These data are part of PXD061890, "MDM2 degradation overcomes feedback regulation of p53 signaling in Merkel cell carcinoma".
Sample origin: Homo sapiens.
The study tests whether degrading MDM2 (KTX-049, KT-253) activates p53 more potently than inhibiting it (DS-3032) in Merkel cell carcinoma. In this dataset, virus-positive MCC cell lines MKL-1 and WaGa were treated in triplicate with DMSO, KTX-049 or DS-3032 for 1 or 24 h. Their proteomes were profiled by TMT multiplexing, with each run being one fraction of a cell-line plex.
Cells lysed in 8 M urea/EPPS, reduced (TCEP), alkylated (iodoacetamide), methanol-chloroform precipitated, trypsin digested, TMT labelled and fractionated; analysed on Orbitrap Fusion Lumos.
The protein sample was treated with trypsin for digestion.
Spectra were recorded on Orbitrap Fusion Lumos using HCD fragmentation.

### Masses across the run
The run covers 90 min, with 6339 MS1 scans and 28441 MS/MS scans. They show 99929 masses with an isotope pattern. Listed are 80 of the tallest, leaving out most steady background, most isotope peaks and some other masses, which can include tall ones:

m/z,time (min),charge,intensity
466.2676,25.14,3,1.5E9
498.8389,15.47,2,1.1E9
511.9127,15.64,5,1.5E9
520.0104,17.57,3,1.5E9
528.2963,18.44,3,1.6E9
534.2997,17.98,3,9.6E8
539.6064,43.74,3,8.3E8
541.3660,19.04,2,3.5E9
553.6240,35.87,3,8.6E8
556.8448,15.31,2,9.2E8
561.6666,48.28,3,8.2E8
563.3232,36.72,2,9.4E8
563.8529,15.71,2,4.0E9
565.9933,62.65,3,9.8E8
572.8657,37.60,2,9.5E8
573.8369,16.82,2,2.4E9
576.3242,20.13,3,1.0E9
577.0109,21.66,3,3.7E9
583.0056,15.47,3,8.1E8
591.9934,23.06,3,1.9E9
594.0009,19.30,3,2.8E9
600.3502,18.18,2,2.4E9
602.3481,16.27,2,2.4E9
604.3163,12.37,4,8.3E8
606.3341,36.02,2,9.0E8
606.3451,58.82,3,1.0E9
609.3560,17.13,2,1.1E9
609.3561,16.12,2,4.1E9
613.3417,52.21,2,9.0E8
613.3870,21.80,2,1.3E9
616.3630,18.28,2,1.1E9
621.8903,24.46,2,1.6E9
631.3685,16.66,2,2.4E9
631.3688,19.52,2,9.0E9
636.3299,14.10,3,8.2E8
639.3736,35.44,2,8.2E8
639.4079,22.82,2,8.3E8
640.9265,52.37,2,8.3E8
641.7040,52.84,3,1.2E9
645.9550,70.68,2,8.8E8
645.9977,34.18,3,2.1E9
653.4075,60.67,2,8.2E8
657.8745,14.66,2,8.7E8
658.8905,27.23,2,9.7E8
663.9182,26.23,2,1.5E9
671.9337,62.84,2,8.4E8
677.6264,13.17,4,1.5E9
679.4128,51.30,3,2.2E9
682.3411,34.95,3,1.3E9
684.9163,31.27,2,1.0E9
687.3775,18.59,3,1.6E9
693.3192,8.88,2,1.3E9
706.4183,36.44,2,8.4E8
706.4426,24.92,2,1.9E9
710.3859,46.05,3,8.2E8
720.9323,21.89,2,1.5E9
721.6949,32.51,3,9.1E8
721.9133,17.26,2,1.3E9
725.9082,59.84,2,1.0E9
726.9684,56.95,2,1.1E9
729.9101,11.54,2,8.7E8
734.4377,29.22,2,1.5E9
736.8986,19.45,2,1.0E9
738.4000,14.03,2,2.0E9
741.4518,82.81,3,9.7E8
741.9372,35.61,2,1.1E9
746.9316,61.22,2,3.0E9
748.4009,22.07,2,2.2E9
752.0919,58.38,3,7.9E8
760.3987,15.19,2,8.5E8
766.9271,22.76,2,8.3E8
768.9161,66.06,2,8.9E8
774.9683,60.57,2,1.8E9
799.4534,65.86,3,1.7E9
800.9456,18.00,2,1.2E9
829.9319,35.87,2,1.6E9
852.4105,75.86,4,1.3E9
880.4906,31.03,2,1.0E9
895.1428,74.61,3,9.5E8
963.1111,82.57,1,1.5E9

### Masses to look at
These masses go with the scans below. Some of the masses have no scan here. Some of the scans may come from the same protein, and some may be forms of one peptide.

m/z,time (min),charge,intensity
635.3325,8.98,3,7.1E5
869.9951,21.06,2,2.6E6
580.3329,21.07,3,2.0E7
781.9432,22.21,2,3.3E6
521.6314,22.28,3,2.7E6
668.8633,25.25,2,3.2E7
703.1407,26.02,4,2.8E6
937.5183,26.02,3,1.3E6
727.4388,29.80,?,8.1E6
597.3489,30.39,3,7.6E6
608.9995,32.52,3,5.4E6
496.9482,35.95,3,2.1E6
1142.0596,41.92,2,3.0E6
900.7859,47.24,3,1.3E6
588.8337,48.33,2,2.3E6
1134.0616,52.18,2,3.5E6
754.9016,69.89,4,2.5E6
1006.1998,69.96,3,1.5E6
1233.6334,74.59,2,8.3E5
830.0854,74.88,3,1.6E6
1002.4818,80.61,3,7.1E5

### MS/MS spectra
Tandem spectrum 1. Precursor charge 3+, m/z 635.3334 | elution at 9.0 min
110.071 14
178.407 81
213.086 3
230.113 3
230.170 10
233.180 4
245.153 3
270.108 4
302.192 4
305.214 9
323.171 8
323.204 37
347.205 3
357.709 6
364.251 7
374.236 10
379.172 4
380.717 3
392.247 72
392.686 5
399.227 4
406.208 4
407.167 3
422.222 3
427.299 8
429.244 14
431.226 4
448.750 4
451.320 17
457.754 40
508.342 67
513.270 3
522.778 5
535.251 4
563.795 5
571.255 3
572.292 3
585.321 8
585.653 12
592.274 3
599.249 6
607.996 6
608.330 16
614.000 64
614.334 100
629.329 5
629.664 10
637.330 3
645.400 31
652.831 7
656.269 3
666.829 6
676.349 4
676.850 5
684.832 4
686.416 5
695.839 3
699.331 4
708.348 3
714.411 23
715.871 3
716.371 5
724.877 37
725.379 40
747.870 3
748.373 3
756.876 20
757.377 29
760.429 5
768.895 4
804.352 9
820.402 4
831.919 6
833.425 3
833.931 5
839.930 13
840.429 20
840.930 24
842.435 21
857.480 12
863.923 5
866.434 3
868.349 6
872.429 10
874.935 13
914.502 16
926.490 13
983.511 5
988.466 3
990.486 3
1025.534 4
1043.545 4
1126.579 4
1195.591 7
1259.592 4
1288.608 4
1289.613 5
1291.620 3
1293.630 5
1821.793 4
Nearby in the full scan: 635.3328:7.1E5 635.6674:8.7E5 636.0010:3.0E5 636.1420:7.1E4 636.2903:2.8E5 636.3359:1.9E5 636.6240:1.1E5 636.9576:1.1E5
Proposed peptides:
1) (+304.21)-SPPQM(+15.99)EGPDHGK(+304.21) | secure, 99%
Labelled peaks:
451.32: y1
508.34: y2
645.40: y3
323.20: y3^2
760.43: y4
380.72: y4^2
857.48: y5
429.24: y5^2
914.50: y6
457.75: y6^2
1043.55: y7
708.35: y10^2
756.88: y11^2
392.25: b1
714.41: b4
990.49: b6
1259.59: b9
448.75: y6-H2O^2
1025.53: y7-H2O
513.27: y7-H2O^2
1126.58: y8-CH4SO
676.35: y10-CH4SO^2
724.88: y11-CH4SO^2
747.87: y11-H2O^2
926.49: b6-CH4SO
983.51: b7-CH4SO
1195.59: b9-CH4SO
364.25: a1
686.42: a4
614.00: precursor-CH4SO^3
629.33: precursor-H2O^3
270.11: int GPD
323.17: int PPQ
407.17: int GPDH
599.25: int PPQM(+15.99)E
656.27: int PPQM(+15.99)EG
110.07: imm H
305.21: whole tag
614.33: precursor-CH4SO^3 M+1
629.66: precursor-H2O^3 M+1
676.85: y10-CH4SO^2 M+1
725.38: y11-CH4SO^2 M+1
748.37: y11-H2O^2 M+1
757.38: y11^2 M+1

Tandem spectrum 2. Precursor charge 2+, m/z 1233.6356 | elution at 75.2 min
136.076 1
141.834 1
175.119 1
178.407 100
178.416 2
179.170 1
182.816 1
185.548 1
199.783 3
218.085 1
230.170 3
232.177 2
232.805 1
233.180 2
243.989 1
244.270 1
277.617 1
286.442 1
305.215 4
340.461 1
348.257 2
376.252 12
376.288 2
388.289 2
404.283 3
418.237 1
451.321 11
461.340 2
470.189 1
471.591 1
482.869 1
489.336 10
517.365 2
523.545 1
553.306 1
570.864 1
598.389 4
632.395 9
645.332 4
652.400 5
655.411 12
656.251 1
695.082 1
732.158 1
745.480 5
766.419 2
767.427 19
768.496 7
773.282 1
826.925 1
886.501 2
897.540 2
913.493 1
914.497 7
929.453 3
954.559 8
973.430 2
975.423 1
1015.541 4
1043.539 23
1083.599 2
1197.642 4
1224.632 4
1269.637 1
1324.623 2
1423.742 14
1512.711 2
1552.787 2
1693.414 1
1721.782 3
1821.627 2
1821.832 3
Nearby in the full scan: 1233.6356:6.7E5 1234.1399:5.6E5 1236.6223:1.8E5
Proposed peptides:
1) (+304.21)-ALYDFEPENEGELGFK(+304.21) | secure, 99%
Labelled peaks:
451.32: y1
598.39: y2
655.41: y3
768.50: y4
897.54: y5
954.56: y6
1083.60: y7
1197.64: y8
1423.74: y10
1552.79: y11
376.25: b1
489.34: b2
652.40: b3
767.43: b4
914.50: b5
1043.54: b6
1269.64: b8
1512.71: b10
348.26: a1
461.34: a2
886.50: a5
1015.54: a6
1224.63: precursor-H2O^2
470.19: int EPEN
656.25: int PENEGE
136.08: imm Y
305.22: whole tag

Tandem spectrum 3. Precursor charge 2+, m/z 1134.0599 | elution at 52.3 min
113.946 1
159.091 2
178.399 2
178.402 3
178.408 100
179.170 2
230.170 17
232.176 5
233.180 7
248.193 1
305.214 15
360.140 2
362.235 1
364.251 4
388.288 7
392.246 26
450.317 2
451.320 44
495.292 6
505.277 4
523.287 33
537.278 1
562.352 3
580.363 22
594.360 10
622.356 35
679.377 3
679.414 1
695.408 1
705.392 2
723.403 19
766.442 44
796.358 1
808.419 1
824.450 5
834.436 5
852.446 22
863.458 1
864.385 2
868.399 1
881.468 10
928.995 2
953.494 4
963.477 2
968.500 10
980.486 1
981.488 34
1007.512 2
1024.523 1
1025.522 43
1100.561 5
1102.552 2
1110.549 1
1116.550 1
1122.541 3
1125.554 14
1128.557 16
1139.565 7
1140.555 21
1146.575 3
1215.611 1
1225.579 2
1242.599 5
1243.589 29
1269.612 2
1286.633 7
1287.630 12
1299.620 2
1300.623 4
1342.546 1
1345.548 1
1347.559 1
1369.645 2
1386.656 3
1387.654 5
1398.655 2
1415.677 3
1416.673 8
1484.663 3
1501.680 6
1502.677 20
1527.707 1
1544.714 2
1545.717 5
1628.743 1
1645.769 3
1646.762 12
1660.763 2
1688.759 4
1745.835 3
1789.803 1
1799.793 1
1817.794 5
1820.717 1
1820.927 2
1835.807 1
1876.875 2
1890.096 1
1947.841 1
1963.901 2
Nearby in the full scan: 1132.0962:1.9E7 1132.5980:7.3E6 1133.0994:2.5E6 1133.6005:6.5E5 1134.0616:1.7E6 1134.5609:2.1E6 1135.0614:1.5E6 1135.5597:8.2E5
Proposed peptides:
1) (+304.21)-SMVTEEFNGSDWEK(+304.21) | secure, 99%
Labelled peaks:
451.32: y1
580.36: y2
766.44: y3
881.47: y4
968.50: y5
1025.52: y6
1139.57: y7
1286.63: y8
1415.68: y9
1544.71: y10
1645.77: y11
392.25: b1
523.29: b2
622.36: b3
723.40: b4
852.45: b5
981.49: b6
1128.56: b7
1242.60: b8
1299.62: b9
1386.66: b10
1501.68: b11
562.35: y2-H2O
863.46: y4-H2O
1007.51: y6-H2O
1122.54: y7-NH3
1269.61: y8-NH3
1398.66: y9-NH3
1628.74: y11-NH3
505.28: b2-H2O
705.39: b4-H2O
834.44: b5-H2O
963.48: b6-H2O
1110.55: b7-H2O
1225.58: b8-NH3
1484.66: b11-NH3
364.25: a1
495.29: a2
594.36: a3
695.41: a4
824.45: a5
953.49: a6
1100.56: a7
1125.55: precursor-NH3^2
360.14: int TEE
159.09: imm W
305.21: whole tag

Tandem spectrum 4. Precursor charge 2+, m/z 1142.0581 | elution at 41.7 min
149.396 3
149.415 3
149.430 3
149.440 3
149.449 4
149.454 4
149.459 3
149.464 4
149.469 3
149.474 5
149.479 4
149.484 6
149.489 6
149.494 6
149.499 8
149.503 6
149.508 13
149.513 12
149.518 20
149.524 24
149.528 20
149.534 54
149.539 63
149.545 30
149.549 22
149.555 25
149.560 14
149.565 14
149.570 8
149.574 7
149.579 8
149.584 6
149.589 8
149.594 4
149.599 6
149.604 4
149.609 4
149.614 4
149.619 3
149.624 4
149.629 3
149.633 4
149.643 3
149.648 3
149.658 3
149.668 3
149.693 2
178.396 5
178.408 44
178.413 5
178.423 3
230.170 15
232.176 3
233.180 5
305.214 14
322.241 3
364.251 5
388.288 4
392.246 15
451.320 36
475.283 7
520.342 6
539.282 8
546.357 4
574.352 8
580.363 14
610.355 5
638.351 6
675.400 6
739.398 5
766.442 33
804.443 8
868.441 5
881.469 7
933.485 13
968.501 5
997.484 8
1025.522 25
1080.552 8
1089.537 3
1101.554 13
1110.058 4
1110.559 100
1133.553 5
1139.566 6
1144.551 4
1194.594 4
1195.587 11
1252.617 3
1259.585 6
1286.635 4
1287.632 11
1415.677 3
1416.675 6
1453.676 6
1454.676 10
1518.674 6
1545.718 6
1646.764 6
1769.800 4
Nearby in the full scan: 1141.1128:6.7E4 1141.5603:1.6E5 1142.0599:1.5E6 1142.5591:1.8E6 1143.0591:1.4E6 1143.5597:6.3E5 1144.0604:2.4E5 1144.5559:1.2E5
Against scan 3, this peptide measures about 16.00 Da heavier. Shared peaks include scan 3's y2, y3, y4, y5, y6, y7, y8 and y9. Shifted by that mass: that scan's b2 to 539.28, b3 to 638.35, b4 to 739.40, b5 to 868.44, b6 to 997.48.
Proposed peptides:
1) (+304.21)-SM(+15.99)VTEEFNGSDWEK(+304.21) | secure, 99%
Labelled peaks:
451.32: y1
580.36: y2
766.44: y3
881.47: y4
968.50: y5
1025.52: y6
1139.57: y7
1286.64: y8
1415.68: y9
392.25: b1
539.28: b2
638.35: b3
739.40: b4
868.44: b5
997.48: b6
1144.55: b7
475.28: b2-CH4SO
574.35: b3-CH4SO
675.40: b4-CH4SO
804.44: b5-CH4SO
933.49: b6-CH4SO
1080.55: b7-CH4SO
1194.59: b8-CH4SO
1453.68: b11-CH4SO
364.25: a1
610.36: a3
1110.06: precursor-CH4SO^2
1133.55: precursor-NH3^2
305.21: whole tag
1454.68: b11-CH4SO M+1

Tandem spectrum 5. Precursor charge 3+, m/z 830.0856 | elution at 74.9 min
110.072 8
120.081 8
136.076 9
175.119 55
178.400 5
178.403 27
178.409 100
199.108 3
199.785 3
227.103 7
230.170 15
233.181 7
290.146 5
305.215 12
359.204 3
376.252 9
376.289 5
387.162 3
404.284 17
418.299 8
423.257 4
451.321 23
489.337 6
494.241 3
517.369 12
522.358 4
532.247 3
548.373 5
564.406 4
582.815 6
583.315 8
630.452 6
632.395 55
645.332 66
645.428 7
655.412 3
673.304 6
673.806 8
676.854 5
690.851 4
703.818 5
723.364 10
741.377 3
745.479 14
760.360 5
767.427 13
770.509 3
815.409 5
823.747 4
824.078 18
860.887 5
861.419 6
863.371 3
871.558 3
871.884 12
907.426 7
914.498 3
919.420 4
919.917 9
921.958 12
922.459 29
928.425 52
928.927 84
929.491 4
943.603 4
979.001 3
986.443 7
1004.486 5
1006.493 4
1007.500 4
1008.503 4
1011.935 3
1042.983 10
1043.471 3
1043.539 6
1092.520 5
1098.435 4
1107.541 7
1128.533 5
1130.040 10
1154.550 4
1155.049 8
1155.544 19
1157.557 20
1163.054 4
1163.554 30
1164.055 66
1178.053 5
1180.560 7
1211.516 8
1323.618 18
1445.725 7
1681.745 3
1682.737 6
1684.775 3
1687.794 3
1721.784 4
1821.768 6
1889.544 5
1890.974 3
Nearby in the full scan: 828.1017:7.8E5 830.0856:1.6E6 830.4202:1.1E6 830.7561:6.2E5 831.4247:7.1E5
Proposed peptides:
1) (+304.21)-ALYDFEPENEGELGFK(+304.21) plus a sodium ion in place of a proton (+21.982 Da), site not determined | outside chance, 25%
2) something unlisted | favoured, 75%
Labelled peaks:
451.32: y1
655.41: y3
1445.73: y10
723.36: y10^2
861.42: y12^2
376.25: b1
489.34: b2
767.43: b4
914.50: b5
1043.54: b6
120.08: imm F
136.08: imm Y
305.22: whole tag

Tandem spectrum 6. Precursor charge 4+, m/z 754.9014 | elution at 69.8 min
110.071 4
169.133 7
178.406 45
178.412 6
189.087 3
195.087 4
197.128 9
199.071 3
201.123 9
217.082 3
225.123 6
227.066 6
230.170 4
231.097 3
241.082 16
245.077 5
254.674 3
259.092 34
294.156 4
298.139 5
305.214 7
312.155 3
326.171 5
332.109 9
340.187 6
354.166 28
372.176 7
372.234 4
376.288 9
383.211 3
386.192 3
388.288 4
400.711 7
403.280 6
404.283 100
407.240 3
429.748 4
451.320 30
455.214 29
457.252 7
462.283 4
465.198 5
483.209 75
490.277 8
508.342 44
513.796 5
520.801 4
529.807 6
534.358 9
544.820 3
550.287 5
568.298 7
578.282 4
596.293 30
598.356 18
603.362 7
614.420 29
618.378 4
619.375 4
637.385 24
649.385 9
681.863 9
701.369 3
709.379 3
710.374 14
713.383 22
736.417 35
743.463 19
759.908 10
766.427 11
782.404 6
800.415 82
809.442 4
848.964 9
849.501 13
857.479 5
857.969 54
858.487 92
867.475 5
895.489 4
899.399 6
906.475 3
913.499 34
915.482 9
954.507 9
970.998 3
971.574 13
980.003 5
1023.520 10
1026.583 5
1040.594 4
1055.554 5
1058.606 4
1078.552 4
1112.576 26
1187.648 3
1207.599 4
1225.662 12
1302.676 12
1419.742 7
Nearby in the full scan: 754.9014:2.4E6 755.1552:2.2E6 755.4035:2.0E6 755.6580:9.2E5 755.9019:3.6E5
Proposed peptides:
1) (+304.21)-VPLEDLSEDPVVGHLGTSTEEGK(+304.21) | probable, 90%
Labelled peaks:
451.32: y1
508.34: y2
254.67: y2^2
637.39: y3
766.43: y4
867.48: y5
954.51: y6
1055.55: y7
1112.58: y8
1225.66: y9
681.86: y10^2
1419.74: y11
710.37: y11^2
759.91: y12^2
809.44: y13^2
857.97: y14^2
915.48: y15^2
980.00: y16^2
1023.52: y17^2
404.28: b1
614.42: b3
743.46: b4
858.49: b5
971.57: b6
1058.61: b7
1187.65: b8
1302.68: b9
619.38: y3-H2O
701.37: y11-H2O^2
848.96: y14-H2O^2
906.48: y15-H2O^2
971.00: y16-H2O^2
1040.59: b7-H2O
376.29: a1
169.13: int PV-CO
189.09: int TS
195.09: int GH
197.13: int PV
199.07: int SE-H2O
201.12: int LS
217.08: int SE
227.07: int ED-H2O
231.10: int TE
241.08: int EE-H2O
245.08: int ED
259.09: int EE
294.16: int VGH
312.16: int DPV
332.11: int SED
340.19: int PLE
407.24: int VGHL
455.21: int PLED
490.28: int PVVGH
568.30: int PLEDL
603.36: int PVVGHL
110.07: imm H
305.21: whole tag

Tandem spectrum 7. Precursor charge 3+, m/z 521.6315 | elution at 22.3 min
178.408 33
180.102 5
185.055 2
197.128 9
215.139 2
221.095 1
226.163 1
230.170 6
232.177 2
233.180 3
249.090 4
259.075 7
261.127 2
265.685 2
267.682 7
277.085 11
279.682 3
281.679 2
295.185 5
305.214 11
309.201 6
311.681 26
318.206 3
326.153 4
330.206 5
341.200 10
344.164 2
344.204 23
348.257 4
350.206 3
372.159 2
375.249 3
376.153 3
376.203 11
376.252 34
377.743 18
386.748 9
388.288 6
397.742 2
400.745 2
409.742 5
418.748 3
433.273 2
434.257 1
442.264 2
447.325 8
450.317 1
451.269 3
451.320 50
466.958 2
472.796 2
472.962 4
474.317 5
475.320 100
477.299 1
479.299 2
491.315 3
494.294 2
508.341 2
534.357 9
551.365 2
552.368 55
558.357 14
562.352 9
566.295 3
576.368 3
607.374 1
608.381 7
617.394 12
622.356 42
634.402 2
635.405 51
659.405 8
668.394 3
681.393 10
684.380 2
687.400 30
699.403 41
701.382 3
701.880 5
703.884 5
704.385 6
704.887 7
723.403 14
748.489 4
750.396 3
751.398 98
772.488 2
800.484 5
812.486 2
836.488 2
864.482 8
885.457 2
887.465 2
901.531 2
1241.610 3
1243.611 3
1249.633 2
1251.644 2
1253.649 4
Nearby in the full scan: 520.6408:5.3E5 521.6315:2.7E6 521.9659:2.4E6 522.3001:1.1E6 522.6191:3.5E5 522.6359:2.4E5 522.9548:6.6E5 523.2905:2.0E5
Proposed peptides:
1) (+304.21)-AVM(+15.99)EIM(+15.99)TK(+304.21) | secure, 99%
Labelled peaks:
451.32: y1
226.16: y1^2
552.37: y2
699.40: y3
350.21: y3^2
812.49: y4
376.25: b1
475.32: b2
622.36: b3
751.40: b4
864.48: b5
534.36: y2-H2O
267.68: y2-H2O^2
635.41: y3-CH4SO
681.39: y3-H2O
318.21: y3-CH4SO^2
341.20: y3-H2O^2
748.49: y4-CH4SO
397.74: y4-H2O^2
558.36: b3-CH4SO
687.40: b4-CH4SO
800.48: b5-CH4SO
348.26: a1
447.33: a2
723.40: a4
836.49: a5
221.10: int M(+15.99)T-CO
249.09: int M(+15.99)T
259.08: int M(+15.99)E-H2O
261.13: int IM(+15.99)
277.09: int M(+15.99)E
376.15: int VM(+15.99)E
305.21: whole tag

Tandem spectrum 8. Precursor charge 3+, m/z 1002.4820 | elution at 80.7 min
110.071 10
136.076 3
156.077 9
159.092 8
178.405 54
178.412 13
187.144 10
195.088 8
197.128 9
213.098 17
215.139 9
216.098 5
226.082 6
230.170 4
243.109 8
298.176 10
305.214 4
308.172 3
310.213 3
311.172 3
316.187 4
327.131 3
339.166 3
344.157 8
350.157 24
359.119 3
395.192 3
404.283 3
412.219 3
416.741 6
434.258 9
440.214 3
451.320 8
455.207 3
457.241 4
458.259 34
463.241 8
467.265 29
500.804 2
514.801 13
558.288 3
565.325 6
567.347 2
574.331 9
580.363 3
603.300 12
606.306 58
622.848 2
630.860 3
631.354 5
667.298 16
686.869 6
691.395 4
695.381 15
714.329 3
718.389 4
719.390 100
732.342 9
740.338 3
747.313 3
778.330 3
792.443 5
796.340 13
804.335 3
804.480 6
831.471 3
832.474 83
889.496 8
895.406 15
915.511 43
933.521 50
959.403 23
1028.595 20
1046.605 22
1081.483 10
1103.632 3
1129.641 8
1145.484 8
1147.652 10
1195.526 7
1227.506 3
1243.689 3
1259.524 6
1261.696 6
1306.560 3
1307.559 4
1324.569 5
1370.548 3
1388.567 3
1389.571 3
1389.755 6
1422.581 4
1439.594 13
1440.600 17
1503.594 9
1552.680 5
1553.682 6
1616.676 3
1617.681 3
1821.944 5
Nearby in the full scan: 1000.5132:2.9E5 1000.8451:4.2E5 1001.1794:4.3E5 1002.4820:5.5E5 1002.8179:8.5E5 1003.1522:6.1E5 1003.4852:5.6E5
Proposed peptides:
1) (+304.21)-EGDIITLTNQIDENWYEGM(+15.99)LHGH | secure, 99%
Labelled peaks:
156.08: y1
213.10: y2
350.16: y3
463.24: y4
667.30: y6
796.34: y7
959.40: y8
1145.48: y9
1259.52: y10
1388.57: y11
1503.59: y12
1616.68: y13
434.26: b1
606.31: b3
719.39: b4
832.47: b5
933.52: b6
1046.61: b7
1147.65: b8
1261.70: b9
1389.76: b10
195.09: y2-H2O
603.30: y6-CH4SO
732.34: y7-CH4SO
778.33: y7-H2O
895.41: y8-CH4SO
1081.48: y9-CH4SO
1195.53: y10-CH4SO
1324.57: y11-CH4SO
1370.55: y11-H2O
1439.59: y12-CH4SO
1552.68: y13-CH4SO
915.51: b6-H2O
1028.60: b7-H2O
1129.64: b8-H2O
1243.69: b9-H2O
691.40: a4
804.48: a5
187.14: int IT-CO
197.13: int IT-H2O
215.14: int IT
216.10: int TN
243.11: int NQ
298.18: int TLT-H2O
308.17: int LHG
316.19: int TLT
344.16: int TNQ
359.12: int DEN
455.21: int GM(+15.99)LH
457.24: int LTNQ
110.07: imm H
136.08: imm Y
159.09: imm W
305.21: whole tag
1389.57: y11 M+1
1440.60: y12-CH4SO M+1
1553.68: y13-CH4SO M+1
1617.68: y13 M+1

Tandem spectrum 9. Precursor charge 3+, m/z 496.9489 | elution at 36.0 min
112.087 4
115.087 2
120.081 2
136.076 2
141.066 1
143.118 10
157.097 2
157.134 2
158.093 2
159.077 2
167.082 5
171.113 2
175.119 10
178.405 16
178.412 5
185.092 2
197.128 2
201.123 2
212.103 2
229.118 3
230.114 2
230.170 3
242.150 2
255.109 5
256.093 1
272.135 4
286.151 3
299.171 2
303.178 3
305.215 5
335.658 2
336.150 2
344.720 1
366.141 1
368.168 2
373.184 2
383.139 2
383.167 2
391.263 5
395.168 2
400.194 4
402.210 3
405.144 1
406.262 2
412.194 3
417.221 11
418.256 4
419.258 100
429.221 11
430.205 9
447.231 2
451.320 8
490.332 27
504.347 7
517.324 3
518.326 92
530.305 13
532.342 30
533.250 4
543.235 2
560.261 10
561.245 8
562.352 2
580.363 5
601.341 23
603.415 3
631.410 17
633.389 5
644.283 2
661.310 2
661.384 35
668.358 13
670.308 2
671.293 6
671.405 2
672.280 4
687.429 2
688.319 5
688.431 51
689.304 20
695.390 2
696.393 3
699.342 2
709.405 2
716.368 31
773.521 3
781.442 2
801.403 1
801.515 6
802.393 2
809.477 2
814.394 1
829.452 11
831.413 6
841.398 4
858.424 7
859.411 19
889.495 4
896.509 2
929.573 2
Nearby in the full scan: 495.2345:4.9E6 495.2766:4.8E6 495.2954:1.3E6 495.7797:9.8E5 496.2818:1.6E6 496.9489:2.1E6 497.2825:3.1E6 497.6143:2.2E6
Proposed peptides:
1) (+304.21)-NVIGLQMGT(-18.01)NR | uncertain, 40%
2) something unlisted | uncertain, 60%
Labelled peaks:
175.12: y1
429.22: y4
560.26: y5
688.32: y6
801.40: y7
858.42: y8
419.26: b1
518.33: b2
631.41: b3
688.43: b4
801.52: b5
929.57: b6
158.09: y1-NH3
272.14: y2-NH3
412.19: y4-NH3
543.24: y5-NH3
670.31: y6-H2O
671.29: y6-NH3
335.66: y6-H2O^2
336.15: y6-NH3^2
841.40: y8-NH3
671.41: b4-NH3
391.26: a1
490.33: a2
603.42: a3
773.52: a5
141.07: int GT(-18.01)
143.12: int IG-CO
171.11: int IG
242.15: int LQ
255.11: int GT(-18.01)N
299.17: int GLQ
112.09: imm R-NH3
305.22: whole tag

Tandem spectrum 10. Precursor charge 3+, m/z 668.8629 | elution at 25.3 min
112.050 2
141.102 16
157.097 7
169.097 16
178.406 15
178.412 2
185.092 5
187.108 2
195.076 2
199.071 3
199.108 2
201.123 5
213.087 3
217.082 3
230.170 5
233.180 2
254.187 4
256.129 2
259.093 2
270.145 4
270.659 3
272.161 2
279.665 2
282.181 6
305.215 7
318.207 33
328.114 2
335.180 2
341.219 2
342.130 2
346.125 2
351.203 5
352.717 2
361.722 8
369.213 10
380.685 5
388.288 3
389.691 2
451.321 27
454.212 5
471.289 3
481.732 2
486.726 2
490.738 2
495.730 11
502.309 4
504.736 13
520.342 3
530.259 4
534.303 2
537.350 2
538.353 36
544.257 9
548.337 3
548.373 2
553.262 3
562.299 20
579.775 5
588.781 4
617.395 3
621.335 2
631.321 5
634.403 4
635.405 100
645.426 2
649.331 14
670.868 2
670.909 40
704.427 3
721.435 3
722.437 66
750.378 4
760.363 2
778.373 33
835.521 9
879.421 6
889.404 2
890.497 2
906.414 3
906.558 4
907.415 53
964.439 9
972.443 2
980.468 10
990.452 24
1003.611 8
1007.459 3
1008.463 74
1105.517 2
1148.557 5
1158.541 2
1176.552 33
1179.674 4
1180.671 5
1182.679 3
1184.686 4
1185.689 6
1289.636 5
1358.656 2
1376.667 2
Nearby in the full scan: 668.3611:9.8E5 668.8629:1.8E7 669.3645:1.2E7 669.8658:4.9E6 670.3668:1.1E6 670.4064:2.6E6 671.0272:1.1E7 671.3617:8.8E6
Proposed peptides: no confident match

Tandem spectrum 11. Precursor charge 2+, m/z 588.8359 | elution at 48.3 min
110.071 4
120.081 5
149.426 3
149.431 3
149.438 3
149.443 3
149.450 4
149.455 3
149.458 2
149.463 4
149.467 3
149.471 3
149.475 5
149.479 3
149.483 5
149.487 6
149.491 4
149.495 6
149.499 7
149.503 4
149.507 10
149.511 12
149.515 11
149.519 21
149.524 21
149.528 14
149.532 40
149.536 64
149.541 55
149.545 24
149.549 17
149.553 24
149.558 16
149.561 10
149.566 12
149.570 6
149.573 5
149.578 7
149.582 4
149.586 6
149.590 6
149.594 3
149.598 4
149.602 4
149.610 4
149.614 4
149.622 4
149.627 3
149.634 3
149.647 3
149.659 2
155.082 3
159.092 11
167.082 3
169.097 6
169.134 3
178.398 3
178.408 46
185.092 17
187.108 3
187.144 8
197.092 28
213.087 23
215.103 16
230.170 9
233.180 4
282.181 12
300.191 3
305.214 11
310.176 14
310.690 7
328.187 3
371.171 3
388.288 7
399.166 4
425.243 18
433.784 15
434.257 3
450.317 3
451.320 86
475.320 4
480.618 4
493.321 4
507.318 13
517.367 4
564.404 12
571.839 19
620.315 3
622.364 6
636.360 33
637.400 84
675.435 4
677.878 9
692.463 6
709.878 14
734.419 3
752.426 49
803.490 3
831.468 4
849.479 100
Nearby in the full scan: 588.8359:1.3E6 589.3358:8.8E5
Proposed peptides:
1) (+42.01)-ATIPDWK(+304.21) | probable, 95%
Labelled peaks:
451.32: y1
637.40: y2
752.43: y3
849.48: y4
215.10: b2
328.19: b3
425.24: b4
734.42: y3-H2O
831.47: y4-H2O
197.09: b2-H2O
310.18: b3-H2O
187.11: a2
300.19: a3
399.17: int PDW
159.09: imm W
305.21: whole tag

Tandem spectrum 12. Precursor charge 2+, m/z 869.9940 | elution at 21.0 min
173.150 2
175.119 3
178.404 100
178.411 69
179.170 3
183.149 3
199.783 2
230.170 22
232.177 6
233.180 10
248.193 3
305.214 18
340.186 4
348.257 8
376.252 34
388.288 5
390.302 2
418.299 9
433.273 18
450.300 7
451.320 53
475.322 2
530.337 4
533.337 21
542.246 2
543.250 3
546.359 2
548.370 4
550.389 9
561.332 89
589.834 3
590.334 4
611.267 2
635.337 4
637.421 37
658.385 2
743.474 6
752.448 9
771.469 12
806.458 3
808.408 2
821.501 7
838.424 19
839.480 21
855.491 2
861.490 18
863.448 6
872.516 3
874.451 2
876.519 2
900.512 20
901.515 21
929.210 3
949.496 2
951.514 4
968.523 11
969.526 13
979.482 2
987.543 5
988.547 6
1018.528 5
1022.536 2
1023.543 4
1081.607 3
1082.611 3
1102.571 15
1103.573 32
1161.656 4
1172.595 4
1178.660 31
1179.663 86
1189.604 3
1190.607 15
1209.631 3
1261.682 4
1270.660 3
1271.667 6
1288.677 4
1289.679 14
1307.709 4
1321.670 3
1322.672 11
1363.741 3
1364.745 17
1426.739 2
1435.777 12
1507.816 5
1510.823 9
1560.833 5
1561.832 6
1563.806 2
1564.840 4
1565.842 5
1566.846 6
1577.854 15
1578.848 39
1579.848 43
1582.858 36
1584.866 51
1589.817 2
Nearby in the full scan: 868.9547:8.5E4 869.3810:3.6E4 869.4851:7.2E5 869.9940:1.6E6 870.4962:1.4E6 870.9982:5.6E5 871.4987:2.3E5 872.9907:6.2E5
Proposed peptides:
1) (+304.21)-AGQPLESDSVK(+304.21) | secure, 99%
Labelled peaks:
451.32: y1
550.39: y2
637.42: y3
752.45: y4
839.48: y5
968.52: y6
1081.61: y7
1178.66: y8
589.83: y8^2
1363.74: y10
376.25: b1
433.27: b2
561.33: b3
658.39: b4
771.47: b5
900.51: b6
987.54: b7
1102.57: b8
1189.60: b9
1288.68: b10
969.53: b7-H2O
1270.66: b10-H2O
348.26: a1
533.34: a3
743.47: a5
872.52: a6
861.49: precursor-NH3^2
340.19: int PLE
542.25: int PLESD
305.21: whole tag
590.33: y8^2 M+1
901.52: b6 M+1
988.55: b7 M+1
1082.61: y7 M+1

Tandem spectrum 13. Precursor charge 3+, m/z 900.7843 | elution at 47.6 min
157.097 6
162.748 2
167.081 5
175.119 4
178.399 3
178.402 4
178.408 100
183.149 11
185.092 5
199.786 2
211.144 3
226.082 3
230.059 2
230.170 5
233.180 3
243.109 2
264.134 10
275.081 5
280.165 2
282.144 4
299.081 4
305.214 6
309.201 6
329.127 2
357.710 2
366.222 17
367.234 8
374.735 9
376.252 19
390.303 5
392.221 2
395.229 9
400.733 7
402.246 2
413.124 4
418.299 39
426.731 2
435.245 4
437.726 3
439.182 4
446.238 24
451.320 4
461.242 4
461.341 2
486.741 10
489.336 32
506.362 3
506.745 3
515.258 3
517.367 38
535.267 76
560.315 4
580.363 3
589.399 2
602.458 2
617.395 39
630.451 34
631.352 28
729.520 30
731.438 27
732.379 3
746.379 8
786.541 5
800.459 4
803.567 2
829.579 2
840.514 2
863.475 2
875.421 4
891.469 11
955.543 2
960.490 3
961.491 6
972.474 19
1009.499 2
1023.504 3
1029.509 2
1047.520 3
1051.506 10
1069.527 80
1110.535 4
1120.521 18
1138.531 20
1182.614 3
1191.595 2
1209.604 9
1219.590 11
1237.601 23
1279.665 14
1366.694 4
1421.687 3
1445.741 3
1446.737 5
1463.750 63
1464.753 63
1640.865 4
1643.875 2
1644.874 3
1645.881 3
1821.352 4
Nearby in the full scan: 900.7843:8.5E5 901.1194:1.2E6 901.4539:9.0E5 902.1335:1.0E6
Proposed peptides:
1) (+304.21)-ALQNC(+57.02)C(+57.02)SVPSPLPPEDAGTGGLR | secure, 99%
Labelled peaks:
175.12: y1
402.25: y4
560.32: y6
631.35: y7
746.38: y8
875.42: y9
972.47: y10
486.74: y10^2
1069.53: y11
535.27: y11^2
1182.61: y12
1279.67: y13
1366.69: y14
1463.75: y15
732.38: y15^2
376.25: b1
489.34: b2
617.40: b3
731.44: b4
891.47: b5
1051.51: b6
1138.53: b7
1237.60: b8
1421.69: b10
1445.74: y15-H2O
1120.52: b7-H2O
1219.59: b8-H2O
461.34: a2
589.40: a3
863.48: a5
1023.50: a6
1110.54: a7
1209.60: a8
157.10: int PS-CO
167.08: int PS-H2O
183.15: int PL-CO
185.09: int PS
211.14: int PL
243.11: int QN
264.13: int PSP-H2O
275.08: int NC(+57.02)
282.14: int PSP
395.23: int PSPL
439.18: int PPED
305.21: whole tag
1446.74: y15-H2O M+1
1464.75: y15 M+1

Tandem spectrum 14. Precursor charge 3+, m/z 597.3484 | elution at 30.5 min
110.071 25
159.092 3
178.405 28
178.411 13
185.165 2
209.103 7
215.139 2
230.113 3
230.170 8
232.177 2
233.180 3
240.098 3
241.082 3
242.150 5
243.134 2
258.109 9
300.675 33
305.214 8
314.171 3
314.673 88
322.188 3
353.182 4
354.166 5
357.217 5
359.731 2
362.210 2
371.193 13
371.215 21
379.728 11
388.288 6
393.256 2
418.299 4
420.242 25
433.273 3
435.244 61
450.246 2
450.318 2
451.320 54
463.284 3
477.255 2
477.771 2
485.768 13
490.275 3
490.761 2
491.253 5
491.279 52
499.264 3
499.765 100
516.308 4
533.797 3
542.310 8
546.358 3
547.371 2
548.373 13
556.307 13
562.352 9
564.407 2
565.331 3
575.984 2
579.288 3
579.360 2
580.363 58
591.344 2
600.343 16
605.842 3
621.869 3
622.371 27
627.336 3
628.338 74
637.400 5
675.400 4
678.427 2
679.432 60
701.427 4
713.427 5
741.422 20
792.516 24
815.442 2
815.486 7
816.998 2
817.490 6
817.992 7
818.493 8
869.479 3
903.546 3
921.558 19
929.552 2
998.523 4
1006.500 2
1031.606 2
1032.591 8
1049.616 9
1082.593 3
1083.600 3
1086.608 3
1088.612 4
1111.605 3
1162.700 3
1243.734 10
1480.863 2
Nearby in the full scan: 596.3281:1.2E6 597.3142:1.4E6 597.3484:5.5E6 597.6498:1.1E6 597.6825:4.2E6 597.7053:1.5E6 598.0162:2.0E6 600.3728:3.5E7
Proposed peptides:
1) (+304.21)-DAHIQEIVEK(+304.21) | secure, 99%
Labelled peaks:
451.32: y1
580.36: y2
679.43: y3
792.52: y4
921.56: y5
1049.62: y6
1162.70: y7
420.24: b1
491.28: b2
628.34: b3
314.67: b3^2
741.42: b4
371.22: b4^2
869.48: b5
435.24: b5^2
998.52: b6
499.77: b6^2
1111.61: b7
556.31: b7^2
605.84: b8^2
562.35: y2-H2O
903.55: y5-H2O
1031.61: y6-H2O
1032.59: y6-NH3
516.31: y6-H2O^2
362.21: b4-H2O^2
490.76: b6-H2O^2
491.25: b6-NH3^2
463.28: a2
600.34: a3
713.43: a4
591.34: precursor-H2O^3
209.10: int AH
215.14: int EI-CO
230.11: int QE-CO
240.10: int QE-H2O
242.15: int IQ
243.13: int EI
258.11: int QE
322.19: int AHI
353.18: int IQE-H2O
371.19: int IQE
450.25: int AHIQ
110.07: imm H
305.21: whole tag

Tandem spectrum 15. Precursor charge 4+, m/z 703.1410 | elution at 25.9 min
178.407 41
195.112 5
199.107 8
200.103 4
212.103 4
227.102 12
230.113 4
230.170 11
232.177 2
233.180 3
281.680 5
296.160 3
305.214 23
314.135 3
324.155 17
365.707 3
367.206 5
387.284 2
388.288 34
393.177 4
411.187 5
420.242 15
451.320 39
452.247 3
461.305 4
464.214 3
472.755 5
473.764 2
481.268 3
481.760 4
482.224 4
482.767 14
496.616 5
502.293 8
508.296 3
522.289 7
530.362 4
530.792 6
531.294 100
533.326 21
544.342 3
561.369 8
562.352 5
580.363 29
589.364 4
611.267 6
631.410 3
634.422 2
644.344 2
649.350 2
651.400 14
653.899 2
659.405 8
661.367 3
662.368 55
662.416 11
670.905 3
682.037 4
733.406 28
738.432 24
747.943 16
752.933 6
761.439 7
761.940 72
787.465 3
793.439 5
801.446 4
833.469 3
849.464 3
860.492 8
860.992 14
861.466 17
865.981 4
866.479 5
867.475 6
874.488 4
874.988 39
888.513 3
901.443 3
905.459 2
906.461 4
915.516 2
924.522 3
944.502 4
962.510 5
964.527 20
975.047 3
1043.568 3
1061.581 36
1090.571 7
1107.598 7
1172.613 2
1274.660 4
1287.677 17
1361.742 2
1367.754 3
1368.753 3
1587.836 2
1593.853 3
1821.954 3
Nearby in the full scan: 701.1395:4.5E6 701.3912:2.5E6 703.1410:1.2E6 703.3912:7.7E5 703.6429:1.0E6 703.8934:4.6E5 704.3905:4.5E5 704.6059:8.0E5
Proposed peptides:
1) (+304.21)-DIEAQTQK(+304.21)PEPPESAEK(+304.21) | secure, 99%
Labelled peaks:
451.32: y1
580.36: y2
651.40: y3
738.43: y4
867.48: y5
964.53: y6
482.77: y6^2
1061.58: y7
531.29: y7^2
1287.68: y9
644.34: y9^2
860.49: y10^2
924.52: y11^2
975.05: y12^2
420.24: b1
533.33: b2
662.37: b3
733.41: b4
861.47: b5
962.51: b6
1090.57: b7
761.94: b8^2
874.99: b10^2
562.35: y2-H2O
281.68: y2-H2O^2
849.46: y5-H2O
473.76: y6-H2O^2
1043.57: y7-H2O
522.29: y7-H2O^2
1172.61: y8-H2O
915.52: y11-H2O^2
944.50: b6-H2O
752.93: b8-H2O^2
865.98: b10-H2O^2
866.48: b10-NH3^2
833.47: a5
195.11: int PP
199.11: int PE-CO
200.10: int AQ
212.10: int QT-H2O
227.10: int PE
230.11: int QT
314.14: int PES
324.16: int PEP
411.19: int PPES
482.22: int PPESA
530.36: int K(+304.21)P
561.37: int QK(+304.21)
611.27: int PPESAE
659.41: int K(+304.21)PE
662.42: int TQK(+304.21)
787.47: int QK(+304.21)PE
305.21: whole tag
860.99: y10^2 M+1

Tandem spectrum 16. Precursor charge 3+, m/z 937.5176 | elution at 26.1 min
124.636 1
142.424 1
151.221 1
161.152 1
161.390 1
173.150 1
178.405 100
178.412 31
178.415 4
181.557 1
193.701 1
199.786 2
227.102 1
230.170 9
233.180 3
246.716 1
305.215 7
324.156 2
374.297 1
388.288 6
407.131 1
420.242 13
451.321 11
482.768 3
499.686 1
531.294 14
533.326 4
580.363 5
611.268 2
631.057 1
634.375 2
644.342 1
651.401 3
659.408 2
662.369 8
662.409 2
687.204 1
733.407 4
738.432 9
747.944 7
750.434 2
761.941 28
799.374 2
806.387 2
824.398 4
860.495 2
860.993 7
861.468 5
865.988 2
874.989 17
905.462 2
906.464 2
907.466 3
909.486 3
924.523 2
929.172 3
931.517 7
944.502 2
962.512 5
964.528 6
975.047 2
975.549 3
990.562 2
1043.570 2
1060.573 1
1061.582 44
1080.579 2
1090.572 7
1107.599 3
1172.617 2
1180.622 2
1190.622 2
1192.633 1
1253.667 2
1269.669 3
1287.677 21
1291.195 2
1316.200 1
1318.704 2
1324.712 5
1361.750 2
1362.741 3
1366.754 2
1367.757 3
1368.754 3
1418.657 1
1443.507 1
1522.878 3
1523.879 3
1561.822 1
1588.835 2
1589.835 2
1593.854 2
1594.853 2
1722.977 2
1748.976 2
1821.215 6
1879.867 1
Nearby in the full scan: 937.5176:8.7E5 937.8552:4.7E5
Proposed peptides:
1) (+304.21)-DIEAQTQK(+304.21)PEPPESAEK(+304.21) isolated at M+1 | secure, 99%
Labelled peaks:
451.32: y1
580.36: y2
651.40: y3
738.43: y4
964.53: y6
482.77: y6^2
1061.58: y7
531.29: y7^2
1190.62: y8
1287.68: y9
644.34: y9^2
860.50: y10^2
924.52: y11^2
975.05: y12^2
420.24: b1
533.33: b2
662.37: b3
733.41: b4
861.47: b5
962.51: b6
1090.57: b7
1522.88: b8
761.94: b8^2
1748.98: b10
874.99: b10^2
1043.57: y7-H2O
1172.62: y8-H2O
1269.67: y9-H2O
944.50: b6-H2O
865.99: b10-H2O^2
634.38: a3
931.52: precursor-NH3^3
227.10: int PE
324.16: int PEP
611.27: int PPESAE
659.41: int K(+304.21)PE
305.22: whole tag
860.99: y10^2 M+1
975.55: y12^2 M+1
1523.88: b8 M+1

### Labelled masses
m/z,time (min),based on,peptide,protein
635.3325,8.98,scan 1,(+304.21)-SPPQM(+15.99)EGPDHGK(+304.21),NMNAT3
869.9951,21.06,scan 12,(+304.21)-AGQPLESDSVK(+304.21),TBC1D24
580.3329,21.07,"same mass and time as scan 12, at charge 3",(+304.21)-AGQPLESDSVK(+304.21),TBC1D24
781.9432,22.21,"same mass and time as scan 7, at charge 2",(+304.21)-AVM(+15.99)EIM(+15.99)TK(+304.21),SH3GL2
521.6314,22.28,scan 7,(+304.21)-AVM(+15.99)EIM(+15.99)TK(+304.21),SH3GL2
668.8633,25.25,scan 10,no label,-
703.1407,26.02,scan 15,(+304.21)-DIEAQTQK(+304.21)PEPPESAEK(+304.21),PPP1R18
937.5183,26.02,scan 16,(+304.21)-DIEAQTQK(+304.21)PEPPESAEK(+304.21) isolated at M+1,PPP1R18
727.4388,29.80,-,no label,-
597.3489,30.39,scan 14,(+304.21)-DAHIQEIVEK(+304.21),NMNAT3
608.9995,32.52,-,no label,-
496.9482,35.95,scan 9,(+304.21)-NVIGLQMGT(-18.01)NR (only a guess),"TAGLN2, if the peptide is right"
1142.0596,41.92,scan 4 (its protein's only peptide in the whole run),(+304.21)-SM(+15.99)VTEEFNGSDWEK(+304.21),CENPV (rests on one peptide)
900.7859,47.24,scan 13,(+304.21)-ALQNC(+57.02)C(+57.02)SVPSPLPPEDAGTGGLR,PPP1R18
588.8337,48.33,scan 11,(+42.01)-ATIPDWK(+304.21),PPP1R18
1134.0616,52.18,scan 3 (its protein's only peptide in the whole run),(+304.21)-SMVTEEFNGSDWEK(+304.21),CENPV (rests on one peptide)
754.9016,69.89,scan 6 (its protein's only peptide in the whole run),(+304.21)-VPLEDLSEDPVVGHLGTSTEEGK(+304.21),METTL1 (rests on one peptide)
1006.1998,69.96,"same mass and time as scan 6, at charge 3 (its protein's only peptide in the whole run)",(+304.21)-VPLEDLSEDPVVGHLGTSTEEGK(+304.21),METTL1 (rests on one peptide)
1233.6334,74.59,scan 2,(+304.21)-ALYDFEPENEGELGFK(+304.21),SH3GL2
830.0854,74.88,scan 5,(+304.21)-ALYDFEPENEGELGFK(+304.21) with a sodium ion in place of a proton (+21.982 Da); the site is not settled (only a guess),"SH3GL2, if the peptide is right"
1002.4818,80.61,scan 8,(+304.21)-EGDIITLTNQIDENWYEGM(+15.99)LHGH,SH3GL2

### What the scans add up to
- Scans 1 and 14: 2 peptides of Nicotinamide/nicotinic acid mononucleotide adenylyltransferase 3 (NMNAT3, Q96T66). These scans cover residues 107-118 and 150-159 of its 252 residues.
- Scans 2, 7 and 8: 3 peptides of Endophilin-A1 (SH3GL2, Q99962). These scans cover residues 46-53 and 297-335 of its 352 residues. Scan 5 may belong here too.
- Scans 11, 13, 15 and 16: 3 peptides of Phostensin (PPP1R18, Q6NYC8). These scans cover residues 2-8, 348-364 and 392-414 of its 613 residues.